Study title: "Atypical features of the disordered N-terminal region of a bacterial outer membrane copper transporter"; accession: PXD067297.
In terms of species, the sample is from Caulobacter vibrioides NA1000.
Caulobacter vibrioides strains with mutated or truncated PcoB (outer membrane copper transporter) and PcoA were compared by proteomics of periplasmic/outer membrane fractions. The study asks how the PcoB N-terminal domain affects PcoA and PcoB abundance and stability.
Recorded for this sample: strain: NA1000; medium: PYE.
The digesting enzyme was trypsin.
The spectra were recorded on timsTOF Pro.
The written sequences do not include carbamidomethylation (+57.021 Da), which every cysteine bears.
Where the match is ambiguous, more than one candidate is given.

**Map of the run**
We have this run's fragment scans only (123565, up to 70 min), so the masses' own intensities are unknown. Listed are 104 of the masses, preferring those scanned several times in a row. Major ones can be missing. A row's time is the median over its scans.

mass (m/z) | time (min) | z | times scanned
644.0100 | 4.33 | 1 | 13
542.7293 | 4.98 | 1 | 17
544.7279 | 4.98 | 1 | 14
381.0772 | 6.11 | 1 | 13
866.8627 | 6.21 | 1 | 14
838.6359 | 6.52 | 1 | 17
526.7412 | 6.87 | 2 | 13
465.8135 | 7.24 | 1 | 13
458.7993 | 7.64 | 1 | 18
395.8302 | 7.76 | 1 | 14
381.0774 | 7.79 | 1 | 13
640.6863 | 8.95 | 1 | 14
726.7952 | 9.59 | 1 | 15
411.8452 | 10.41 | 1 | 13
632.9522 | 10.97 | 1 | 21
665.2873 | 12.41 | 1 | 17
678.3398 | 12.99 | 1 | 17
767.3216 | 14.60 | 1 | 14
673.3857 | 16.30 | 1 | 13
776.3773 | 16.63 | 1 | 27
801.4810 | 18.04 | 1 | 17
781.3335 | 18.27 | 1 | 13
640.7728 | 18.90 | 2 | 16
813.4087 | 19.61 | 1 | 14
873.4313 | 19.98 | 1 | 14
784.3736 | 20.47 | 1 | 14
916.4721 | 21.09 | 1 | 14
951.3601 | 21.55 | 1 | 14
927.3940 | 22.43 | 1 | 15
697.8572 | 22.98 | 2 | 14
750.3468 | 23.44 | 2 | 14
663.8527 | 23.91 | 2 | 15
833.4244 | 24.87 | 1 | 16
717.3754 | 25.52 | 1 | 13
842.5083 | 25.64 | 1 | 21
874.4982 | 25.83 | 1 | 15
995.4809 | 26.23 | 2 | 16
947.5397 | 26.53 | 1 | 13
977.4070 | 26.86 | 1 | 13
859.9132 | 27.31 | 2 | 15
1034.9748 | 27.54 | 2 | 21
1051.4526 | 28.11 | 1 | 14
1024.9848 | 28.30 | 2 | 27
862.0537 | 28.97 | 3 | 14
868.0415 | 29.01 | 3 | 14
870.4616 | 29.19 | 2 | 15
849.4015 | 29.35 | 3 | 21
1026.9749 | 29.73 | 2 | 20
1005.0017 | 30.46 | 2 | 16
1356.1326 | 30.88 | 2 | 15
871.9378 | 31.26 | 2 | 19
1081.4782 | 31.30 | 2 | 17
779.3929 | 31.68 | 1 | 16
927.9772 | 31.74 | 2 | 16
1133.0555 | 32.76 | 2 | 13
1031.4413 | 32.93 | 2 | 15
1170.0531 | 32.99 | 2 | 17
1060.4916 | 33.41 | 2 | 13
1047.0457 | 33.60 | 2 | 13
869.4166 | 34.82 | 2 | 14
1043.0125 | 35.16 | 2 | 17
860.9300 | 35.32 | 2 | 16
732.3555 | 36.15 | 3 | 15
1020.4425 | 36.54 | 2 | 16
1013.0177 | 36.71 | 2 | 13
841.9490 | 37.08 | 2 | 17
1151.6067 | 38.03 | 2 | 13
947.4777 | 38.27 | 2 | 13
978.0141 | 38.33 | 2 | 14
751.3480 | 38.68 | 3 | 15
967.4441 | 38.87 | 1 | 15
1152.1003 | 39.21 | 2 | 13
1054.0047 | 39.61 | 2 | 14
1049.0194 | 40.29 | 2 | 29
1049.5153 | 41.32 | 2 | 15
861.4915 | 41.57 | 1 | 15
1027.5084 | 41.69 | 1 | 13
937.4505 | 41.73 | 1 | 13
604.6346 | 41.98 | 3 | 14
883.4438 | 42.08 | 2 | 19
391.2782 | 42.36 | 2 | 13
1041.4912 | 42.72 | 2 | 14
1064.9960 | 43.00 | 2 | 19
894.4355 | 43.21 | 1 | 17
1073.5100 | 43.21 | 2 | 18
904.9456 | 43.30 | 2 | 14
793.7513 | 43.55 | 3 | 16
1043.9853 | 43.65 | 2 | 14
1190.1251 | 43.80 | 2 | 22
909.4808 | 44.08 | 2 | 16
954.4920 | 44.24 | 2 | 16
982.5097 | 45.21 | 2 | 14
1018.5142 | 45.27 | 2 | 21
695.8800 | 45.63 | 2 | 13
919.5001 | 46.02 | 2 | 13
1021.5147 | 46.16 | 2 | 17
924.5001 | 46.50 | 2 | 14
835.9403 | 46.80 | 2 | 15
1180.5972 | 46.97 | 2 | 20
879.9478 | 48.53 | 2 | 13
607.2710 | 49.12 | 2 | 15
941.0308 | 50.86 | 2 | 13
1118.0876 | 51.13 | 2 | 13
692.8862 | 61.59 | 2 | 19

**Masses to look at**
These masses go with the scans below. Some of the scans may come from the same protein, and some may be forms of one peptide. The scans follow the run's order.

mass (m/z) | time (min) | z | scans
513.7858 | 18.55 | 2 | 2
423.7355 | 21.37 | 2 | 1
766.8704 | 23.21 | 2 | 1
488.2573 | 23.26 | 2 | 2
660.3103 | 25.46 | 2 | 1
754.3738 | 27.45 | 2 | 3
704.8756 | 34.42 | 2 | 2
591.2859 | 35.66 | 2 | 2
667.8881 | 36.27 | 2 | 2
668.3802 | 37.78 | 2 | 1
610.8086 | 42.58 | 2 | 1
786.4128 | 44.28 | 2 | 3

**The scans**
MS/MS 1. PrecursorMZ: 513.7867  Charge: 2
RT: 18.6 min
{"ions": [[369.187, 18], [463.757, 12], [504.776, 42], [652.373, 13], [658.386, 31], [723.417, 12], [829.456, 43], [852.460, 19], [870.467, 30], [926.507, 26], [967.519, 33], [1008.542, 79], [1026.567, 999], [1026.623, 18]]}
Ion assignments: 658.386 y6 | 870.467 y8 | 369.187 b3 | 652.373 b6 | 723.417 b7 | 852.460 b8 | 504.776 precursor-H2O++ | 1026.567 precursor
Best hit: RPDVLAAER
Certainty: 90%
From: Outer membrane efflux protein (CCNA_00849, A0A0H3C7Y7)

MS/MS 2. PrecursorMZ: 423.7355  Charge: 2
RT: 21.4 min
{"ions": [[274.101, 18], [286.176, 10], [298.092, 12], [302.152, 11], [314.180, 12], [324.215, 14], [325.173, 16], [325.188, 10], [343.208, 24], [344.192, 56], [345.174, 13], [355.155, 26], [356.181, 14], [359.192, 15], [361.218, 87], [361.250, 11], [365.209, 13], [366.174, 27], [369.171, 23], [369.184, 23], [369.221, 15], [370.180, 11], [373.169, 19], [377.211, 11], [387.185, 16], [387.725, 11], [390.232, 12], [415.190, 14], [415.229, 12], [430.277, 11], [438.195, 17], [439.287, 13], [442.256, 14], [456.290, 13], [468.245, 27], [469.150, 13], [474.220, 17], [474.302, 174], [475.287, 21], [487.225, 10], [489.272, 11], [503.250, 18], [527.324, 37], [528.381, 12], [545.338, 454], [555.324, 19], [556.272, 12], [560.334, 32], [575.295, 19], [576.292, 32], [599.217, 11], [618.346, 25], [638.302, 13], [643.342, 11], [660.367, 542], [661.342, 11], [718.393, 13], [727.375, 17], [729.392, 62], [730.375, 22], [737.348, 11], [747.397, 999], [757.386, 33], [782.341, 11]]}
Ion assignments: 361.218 y3 | 474.302 y4 | 545.338 y5 | 660.367 y6 | 747.397 y7 | 373.169 b4 | 343.208 y3-H2O | 344.192 y3-NH3 | 456.290 y4-H2O | 527.324 y5-H2O | 643.342 y6-NH3 | 729.392 y7-H2O | 730.375 y7-NH3 | 468.245 b5-H2O | 345.174 a4 | 274.101 internal SDA | 387.185 internal SDAL
Best hit: VSDALSVR
Certainty: 99%
From: Outer membrane efflux protein (CCNA_00849, A0A0H3C7Y7)

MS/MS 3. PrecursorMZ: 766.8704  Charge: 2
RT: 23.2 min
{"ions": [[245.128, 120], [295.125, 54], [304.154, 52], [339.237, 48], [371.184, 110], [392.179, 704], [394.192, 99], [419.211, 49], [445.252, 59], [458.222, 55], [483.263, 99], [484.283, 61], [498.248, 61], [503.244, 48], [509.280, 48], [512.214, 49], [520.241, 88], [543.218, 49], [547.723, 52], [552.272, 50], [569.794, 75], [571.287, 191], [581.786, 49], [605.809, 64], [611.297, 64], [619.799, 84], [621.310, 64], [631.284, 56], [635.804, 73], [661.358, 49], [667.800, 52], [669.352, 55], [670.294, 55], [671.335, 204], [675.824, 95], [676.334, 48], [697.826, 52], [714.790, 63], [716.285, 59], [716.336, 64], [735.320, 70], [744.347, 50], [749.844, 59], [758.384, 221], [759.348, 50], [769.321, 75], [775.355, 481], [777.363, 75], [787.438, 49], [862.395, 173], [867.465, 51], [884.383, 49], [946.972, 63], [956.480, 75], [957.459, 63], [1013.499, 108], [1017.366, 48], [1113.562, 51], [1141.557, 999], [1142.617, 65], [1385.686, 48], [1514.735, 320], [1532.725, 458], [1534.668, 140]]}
Ion assignments: 295.125 y2 | 392.179 y3 | 520.241 y4 | 775.355 y7 | 862.395 y8 | 483.263 b5 | 671.335 b7 | 758.384 b8 | 956.480 b10 | 1013.499 b11 | 1141.557 b12 | 571.287 b12++ | 619.799 b13++ | 1385.686 b14 | 371.184 b8-NH3++ | 419.211 b9-H2O++ | 498.248 b11-H2O++ | 611.297 b13-NH3++ | 1113.562 a12 | 1532.725 precursor | 245.128 internal PF
Best hit: GRTPASTSPTGQPFE
Certainty: 99%
From: Outer membrane efflux protein (CCNA_00849, A0A0H3C7Y7)

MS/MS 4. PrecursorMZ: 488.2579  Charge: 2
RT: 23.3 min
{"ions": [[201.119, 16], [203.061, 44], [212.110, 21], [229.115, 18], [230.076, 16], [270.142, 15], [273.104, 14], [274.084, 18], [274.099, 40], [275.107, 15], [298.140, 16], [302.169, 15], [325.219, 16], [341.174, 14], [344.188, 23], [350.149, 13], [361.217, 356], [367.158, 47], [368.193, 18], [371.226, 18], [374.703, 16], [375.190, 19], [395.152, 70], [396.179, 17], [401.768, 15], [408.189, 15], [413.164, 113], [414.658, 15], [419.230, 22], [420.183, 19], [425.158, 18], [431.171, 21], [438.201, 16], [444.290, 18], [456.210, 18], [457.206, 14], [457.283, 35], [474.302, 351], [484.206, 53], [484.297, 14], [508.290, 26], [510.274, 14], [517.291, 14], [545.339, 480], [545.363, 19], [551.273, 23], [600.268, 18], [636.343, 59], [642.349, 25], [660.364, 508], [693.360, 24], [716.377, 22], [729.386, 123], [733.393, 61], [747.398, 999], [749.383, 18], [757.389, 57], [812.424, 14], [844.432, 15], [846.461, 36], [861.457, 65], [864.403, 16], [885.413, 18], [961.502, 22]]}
Against scan 2, this peptide measures about 129.04 Da heavier. Recurring here: scan 2's y3, y4, y5, y6 and y7.
Ion assignments: 361.217 y3 | 474.302 y4 | 545.339 y5 | 660.364 y6 | 747.398 y7 | 846.461 y8 | 229.115 b2 | 431.171 b4 | 344.188 y3-NH3 | 642.349 y6-H2O | 729.386 y7-H2O | 298.140 b3-H2O | 413.164 b4-H2O | 484.206 b5-H2O | 201.119 a2 | 274.099 internal SDA | 371.226 internal ALSV
Best hit: EVSDALSVR
Certainty: 99%
From: Outer membrane efflux protein (CCNA_00849, A0A0H3C7Y7)

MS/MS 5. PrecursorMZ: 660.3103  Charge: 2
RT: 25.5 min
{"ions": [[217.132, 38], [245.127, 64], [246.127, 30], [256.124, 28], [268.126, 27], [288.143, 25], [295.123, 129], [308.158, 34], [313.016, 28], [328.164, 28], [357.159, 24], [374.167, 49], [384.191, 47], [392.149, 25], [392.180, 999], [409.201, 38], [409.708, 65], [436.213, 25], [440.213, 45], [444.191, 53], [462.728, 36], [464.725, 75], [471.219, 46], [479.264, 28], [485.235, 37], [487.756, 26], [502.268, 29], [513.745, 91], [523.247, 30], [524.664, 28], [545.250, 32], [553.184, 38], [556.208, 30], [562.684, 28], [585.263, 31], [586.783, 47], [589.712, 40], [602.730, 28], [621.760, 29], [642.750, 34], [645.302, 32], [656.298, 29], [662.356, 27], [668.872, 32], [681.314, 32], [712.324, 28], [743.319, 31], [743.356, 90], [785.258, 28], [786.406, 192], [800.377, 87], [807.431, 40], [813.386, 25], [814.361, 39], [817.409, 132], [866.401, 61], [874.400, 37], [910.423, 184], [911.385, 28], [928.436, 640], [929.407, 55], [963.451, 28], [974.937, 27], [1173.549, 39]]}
Relative to scan 3, the neutral mass is about 213.12 Da lighter. Shared peaks include that scan's y3. Shifted by that mass: that scan's b8 to 545.250 (b6 here), b10 to 743.356 (b8 here), b11 to 800.377 (b9 here), b12 to 928.436 (b10 here).
Ion assignments: 392.180 y3 | 545.250 b6 | 743.356 b8 | 800.377 b9 | 928.436 b10 | 374.167 y3-H2O | 440.213 b5-H2O | 910.423 b10-H2O | 217.132 internal PF-CO | 245.127 internal PF
Best hit: TPASTSPTGQPFE
Certainty: 85%
From: Outer membrane efflux protein (CCNA_00849, A0A0H3C7Y7)

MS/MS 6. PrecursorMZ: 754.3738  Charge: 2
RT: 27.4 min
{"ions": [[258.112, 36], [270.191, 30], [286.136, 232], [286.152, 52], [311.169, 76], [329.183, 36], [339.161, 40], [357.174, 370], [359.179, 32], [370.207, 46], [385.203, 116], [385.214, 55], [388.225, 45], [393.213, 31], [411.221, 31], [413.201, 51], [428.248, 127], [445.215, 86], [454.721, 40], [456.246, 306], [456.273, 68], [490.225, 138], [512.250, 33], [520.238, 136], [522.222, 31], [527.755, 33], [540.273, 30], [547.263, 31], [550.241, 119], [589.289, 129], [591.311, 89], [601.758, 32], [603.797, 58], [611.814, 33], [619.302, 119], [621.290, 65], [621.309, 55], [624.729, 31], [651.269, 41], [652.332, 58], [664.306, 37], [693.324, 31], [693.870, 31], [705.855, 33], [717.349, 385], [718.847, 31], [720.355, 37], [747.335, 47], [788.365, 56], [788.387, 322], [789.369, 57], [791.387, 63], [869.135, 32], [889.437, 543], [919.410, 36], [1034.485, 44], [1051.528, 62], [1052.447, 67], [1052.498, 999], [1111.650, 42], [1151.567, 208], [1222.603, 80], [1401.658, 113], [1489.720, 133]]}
Ion assignments: 490.225 y4 | 589.289 y5 | 717.349 y6 | 788.387 y7 | 889.437 y8 | 445.215 y8++ | 1052.498 y9 | 1151.567 y10 | 1222.603 y11 | 611.814 y11++ | 718.847 y13++ | 286.136 b3 | 357.174 b4 | 456.246 b5 | 619.302 b6 | 720.355 b7 | 791.387 b8 | 1034.485 y9-H2O | 652.332 y12-H2O++ | 339.161 b4-H2O | 329.183 a4 | 428.248 a5 | 591.311 a6 | 370.207 internal AQVA
Best hit: ADVAVYTAQVAQ[Deamidated]DR
Certainty: 95%
From: Outer membrane efflux protein (CCNA_00849, A0A0H3C7Y7)

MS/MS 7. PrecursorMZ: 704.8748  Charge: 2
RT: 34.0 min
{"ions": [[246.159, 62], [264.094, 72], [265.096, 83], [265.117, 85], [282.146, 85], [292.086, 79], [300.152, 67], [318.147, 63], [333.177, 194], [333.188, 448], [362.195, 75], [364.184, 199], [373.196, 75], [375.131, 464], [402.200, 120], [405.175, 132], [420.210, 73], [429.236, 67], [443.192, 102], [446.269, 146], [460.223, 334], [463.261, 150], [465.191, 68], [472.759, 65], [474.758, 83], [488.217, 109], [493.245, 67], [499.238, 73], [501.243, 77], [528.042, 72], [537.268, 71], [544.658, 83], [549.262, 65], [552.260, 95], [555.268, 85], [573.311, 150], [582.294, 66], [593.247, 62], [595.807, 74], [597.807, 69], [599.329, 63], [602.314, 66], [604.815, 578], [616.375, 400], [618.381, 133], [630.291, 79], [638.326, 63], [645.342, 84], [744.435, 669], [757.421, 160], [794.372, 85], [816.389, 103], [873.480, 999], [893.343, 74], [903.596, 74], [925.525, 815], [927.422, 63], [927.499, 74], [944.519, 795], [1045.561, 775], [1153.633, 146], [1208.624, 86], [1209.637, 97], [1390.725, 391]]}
Ion assignments: 246.159 y2 | 333.188 y3 | 446.269 y4 | 616.375 y6 | 744.435 y7 | 873.480 y8 | 944.519 y9 | 472.759 y9++ | 1045.561 y10 | 1208.624 y11 | 604.815 y11++ | 364.184 b3 | 927.499 y9-NH3 | 595.807 y11-H2O++ | 265.117 internal YT | 1209.637 y11 13C
Best hit: SLYTAQ[Deamidated]QGLISAR
Certainty: 99%
From: Outer membrane efflux protein (CCNA_00849, A0A0H3C7Y7)

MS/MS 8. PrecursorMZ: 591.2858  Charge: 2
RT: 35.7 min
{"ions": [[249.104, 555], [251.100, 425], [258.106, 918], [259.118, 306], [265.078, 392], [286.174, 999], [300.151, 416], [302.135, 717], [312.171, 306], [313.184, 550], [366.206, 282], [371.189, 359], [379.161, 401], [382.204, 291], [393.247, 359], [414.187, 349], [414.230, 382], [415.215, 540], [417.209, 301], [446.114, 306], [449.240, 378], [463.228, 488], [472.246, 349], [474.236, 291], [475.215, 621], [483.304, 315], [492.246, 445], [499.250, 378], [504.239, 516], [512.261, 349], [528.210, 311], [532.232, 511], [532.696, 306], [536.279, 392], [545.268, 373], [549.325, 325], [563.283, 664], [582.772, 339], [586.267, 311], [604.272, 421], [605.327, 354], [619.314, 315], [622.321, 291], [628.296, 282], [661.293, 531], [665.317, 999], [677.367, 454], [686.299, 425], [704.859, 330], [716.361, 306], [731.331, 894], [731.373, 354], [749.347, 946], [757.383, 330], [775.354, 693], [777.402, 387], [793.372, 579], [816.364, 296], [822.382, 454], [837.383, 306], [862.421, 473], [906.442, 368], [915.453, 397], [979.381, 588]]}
Ion assignments: 249.104 y2 | 258.106 b3 | 371.189 b4 | 499.250 b5 | 586.267 b6 | 749.347 b7 | 862.421 b8 | 302.135 y3-H2O | 415.215 y4-H2O | 665.317 y6-H2O | 793.372 y7-H2O | 906.442 y8-H2O | 731.331 b7-H2O | 915.453 b9-H2O | 582.772 precursor-NH3++ | 286.174 internal LAT | 313.184 internal ALQ
Best hit: DAALQSYLATE
Certainty: 99%
From: Outer membrane efflux protein (CCNA_00849, A0A0H3C7Y7)

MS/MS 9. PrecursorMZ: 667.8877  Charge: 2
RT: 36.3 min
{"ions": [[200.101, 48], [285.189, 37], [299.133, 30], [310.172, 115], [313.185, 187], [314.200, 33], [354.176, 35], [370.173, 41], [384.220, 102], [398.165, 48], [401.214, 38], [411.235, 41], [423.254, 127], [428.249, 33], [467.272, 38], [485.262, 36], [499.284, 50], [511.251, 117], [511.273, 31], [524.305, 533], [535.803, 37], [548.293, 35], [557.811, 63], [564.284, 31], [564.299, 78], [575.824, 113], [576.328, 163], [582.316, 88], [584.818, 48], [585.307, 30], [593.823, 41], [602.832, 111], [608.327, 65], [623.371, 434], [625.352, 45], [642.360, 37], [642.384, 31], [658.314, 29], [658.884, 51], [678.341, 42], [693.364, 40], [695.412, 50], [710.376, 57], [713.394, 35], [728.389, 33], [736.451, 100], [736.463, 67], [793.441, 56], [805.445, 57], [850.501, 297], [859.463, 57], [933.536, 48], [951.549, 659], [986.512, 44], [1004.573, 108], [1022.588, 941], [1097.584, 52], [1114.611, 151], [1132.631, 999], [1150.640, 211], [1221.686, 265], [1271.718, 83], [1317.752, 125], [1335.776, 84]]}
Ion assignments: 310.172 y2 | 423.254 y3 | 524.305 y4 | 623.371 y5 | 736.463 y6 | 850.501 y7 | 951.549 y8 | 1022.588 y9 | 1150.640 y10 | 575.824 y10++ | 1221.686 y11 | 313.185 b3 | 384.220 b4 | 485.262 b5 | 933.536 y8-H2O | 467.272 y8-H2O++ | 1004.573 y9-H2O | 1132.631 y10-H2O | 602.832 y11-NH3++ | 793.441 b8-H2O | 285.189 a3 | 658.884 precursor-H2O++ | 200.101 internal AQ | 428.249 internal TNLV
Best hit: LAQATNLVTLYK
Certainty: 99%
From: Outer membrane efflux protein (CCNA_00849, A0A0H3C7Y7)

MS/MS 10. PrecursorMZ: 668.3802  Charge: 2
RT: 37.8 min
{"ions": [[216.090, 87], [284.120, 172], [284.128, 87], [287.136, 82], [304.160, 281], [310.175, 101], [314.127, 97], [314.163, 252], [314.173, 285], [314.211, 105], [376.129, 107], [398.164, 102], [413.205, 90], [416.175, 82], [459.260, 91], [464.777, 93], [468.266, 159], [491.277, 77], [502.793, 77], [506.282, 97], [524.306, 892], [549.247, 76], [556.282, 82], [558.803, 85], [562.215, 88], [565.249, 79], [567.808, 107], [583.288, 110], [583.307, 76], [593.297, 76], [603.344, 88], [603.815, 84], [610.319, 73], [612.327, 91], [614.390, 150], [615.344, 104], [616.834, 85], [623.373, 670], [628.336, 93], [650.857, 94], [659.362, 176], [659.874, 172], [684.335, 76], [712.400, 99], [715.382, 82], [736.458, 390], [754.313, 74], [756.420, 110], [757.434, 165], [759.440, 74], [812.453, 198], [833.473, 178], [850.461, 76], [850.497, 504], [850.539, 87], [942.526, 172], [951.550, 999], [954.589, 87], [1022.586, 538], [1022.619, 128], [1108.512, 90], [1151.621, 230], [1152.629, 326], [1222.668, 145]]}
Relative to scan 9, this peptide measures about 0.98 Da heavier. Recurring here: that scan's y2, y4, y5, y6, y7, y8 and y9. Moved by the same mass: that scan's b3 to 314.173, y10 to 1151.621, y11 to 1222.668.
Ion assignments: 310.175 y2 | 524.306 y4 | 623.373 y5 | 736.458 y6 | 850.497 y7 | 951.550 y8 | 1022.586 y9 | 1151.621 y10 | 1222.668 y11 | 314.173 b3 | 812.453 b8 | 833.473 y7-NH3 | 502.793 y9-H2O++ | 567.808 y10-NH3++ | 287.136 internal ATN | 416.175 internal Q[Deamidated]ATN | 1152.629 y10 13C
Best hit: LAQ[Deamidated]ATNLVTLYK
Certainty: 99%
From: Outer membrane efflux protein (CCNA_00849, A0A0H3C7Y7)

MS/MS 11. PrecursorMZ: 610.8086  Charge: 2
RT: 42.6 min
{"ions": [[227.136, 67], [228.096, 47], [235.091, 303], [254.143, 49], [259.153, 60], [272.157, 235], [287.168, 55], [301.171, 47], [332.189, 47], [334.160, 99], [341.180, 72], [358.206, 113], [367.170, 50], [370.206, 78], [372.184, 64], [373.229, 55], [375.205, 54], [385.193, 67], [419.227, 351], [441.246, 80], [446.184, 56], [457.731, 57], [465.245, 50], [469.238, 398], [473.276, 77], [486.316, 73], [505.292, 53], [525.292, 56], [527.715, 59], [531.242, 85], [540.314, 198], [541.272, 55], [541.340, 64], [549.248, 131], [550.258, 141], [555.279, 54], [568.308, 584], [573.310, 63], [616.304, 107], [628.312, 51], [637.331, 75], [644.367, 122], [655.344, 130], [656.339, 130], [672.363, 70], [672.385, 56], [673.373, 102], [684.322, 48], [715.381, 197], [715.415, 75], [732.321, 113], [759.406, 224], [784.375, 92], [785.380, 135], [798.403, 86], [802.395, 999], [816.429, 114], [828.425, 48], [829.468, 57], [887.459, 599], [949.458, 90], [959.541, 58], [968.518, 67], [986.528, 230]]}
Ion assignments: 235.091 y2 | 334.160 y3 | 549.248 y6 | 802.395 y9 | 949.458 y10 | 272.157 b3 | 419.227 b4 | 573.310 b6 | 672.363 b7 | 759.406 b8 | 816.429 b9 | 887.459 b10 | 986.528 b11 | 531.242 y6-H2O | 784.375 y9-H2O | 798.403 b9-H2O | 968.518 b11-H2O | 341.180 internal PGVS | 469.238 internal PGVSGA
Best hit: SALFPGVSGAVSE
Certainty: 99%
From: Outer membrane efflux protein (CCNA_00849, A0A0H3C7Y7)

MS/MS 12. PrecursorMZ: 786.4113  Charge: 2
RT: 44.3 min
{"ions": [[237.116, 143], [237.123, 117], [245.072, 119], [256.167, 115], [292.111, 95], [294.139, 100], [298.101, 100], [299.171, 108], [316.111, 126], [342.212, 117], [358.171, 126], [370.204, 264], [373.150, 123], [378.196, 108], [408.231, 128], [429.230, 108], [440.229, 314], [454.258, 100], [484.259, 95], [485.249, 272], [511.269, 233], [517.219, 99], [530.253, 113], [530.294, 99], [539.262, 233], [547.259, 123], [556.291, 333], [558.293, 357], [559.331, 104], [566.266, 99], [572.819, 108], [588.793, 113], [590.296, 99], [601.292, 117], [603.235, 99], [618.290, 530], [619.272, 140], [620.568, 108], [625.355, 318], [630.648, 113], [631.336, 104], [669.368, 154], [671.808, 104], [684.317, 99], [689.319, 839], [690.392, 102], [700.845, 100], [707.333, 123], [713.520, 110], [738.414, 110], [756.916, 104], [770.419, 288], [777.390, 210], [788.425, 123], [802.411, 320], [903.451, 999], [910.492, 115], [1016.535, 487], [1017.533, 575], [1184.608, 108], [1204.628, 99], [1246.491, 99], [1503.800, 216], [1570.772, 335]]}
Ion assignments: 618.290 y5 | 689.319 y6 | 802.411 y7 | 903.451 y8 | 1016.535 y9 | 299.171 b3 | 370.204 b4 | 556.291 b5 | 669.368 b6 | 770.419 b7 | 1184.608 y10-H2O | 539.262 b5-NH3 | 342.212 a4 | 256.167 internal LAA | 485.249 internal NAWL | 1017.533 y9 13C
Best hit: IANAWLTLAADQER
Certainty: 99%
From: Outer membrane efflux protein (CCNA_00849, A0A0H3C7Y7)

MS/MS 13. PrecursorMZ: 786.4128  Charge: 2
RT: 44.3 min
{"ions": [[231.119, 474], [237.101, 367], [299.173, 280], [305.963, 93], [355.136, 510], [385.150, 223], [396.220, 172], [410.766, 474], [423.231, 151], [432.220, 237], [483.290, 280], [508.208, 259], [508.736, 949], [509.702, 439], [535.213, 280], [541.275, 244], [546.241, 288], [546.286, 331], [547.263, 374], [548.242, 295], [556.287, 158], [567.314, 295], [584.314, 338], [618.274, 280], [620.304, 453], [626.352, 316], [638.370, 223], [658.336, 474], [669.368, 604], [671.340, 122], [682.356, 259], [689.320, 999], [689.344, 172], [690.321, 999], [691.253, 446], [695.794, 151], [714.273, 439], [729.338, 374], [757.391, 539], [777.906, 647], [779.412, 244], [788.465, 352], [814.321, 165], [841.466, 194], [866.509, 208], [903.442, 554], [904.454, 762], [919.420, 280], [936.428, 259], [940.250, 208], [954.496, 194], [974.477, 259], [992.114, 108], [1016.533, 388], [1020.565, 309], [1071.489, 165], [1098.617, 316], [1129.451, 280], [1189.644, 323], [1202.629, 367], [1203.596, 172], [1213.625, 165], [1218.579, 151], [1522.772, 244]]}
The same precursor as scan 12 and at about the same time. The peaks in common include that scan's b3, b5, b6, y6, y8 and y9.
Ion assignments: 432.220 y3 | 618.274 y5 | 689.320 y6 | 903.442 y8 | 1016.533 y9 | 1202.629 y10 | 299.173 b3 | 556.287 b5 | 669.368 b6 | 777.906 precursor-NH3++
Best hit: IANAWLTLAADQER
Certainty: 99%
From: Outer membrane efflux protein (CCNA_00849, A0A0H3C7Y7)

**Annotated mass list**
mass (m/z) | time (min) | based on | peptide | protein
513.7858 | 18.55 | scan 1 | RPDVLAAER | Outer membrane efflux protein (A0A0H3C7Y7)
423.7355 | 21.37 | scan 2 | VSDALSVR | Outer membrane efflux protein (A0A0H3C7Y7)
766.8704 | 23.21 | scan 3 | GRTPASTSPTGQPFE | Outer membrane efflux protein (A0A0H3C7Y7)
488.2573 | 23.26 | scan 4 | EVSDALSVR | Outer membrane efflux protein (A0A0H3C7Y7)
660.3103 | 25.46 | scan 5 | TPASTSPTGQPFE | Outer membrane efflux protein (A0A0H3C7Y7)
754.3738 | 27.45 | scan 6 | ADVAVYTAQVAQ[Deamidated]DR | Outer membrane efflux protein (A0A0H3C7Y7)
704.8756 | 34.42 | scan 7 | SLYTAQ[Deamidated]QGLISAR | Outer membrane efflux protein (A0A0H3C7Y7)
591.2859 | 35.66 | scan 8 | DAALQSYLATE | Outer membrane efflux protein (A0A0H3C7Y7)
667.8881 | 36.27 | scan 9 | LAQATNLVTLYK | Outer membrane efflux protein (A0A0H3C7Y7)
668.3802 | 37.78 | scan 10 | LAQ[Deamidated]ATNLVTLYK | Outer membrane efflux protein (A0A0H3C7Y7)
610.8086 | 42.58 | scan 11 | SALFPGVSGAVSE | Outer membrane efflux protein (A0A0H3C7Y7)
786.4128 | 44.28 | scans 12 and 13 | IANAWLTLAADQER | Outer membrane efflux protein (A0A0H3C7Y7)

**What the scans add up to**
- Scans 1, 2, 3, 4, 5, 6, 7, 8, 9, 10, 11, 12 and 13: 11 peptides of Outer membrane efflux protein (CCNA_00849, A0A0H3C7Y7). These scans cover residues 95-107, 110-124, 150-160, 174-187, 231-244, 286-294, 382-390 and 434-458 of its 467 residues.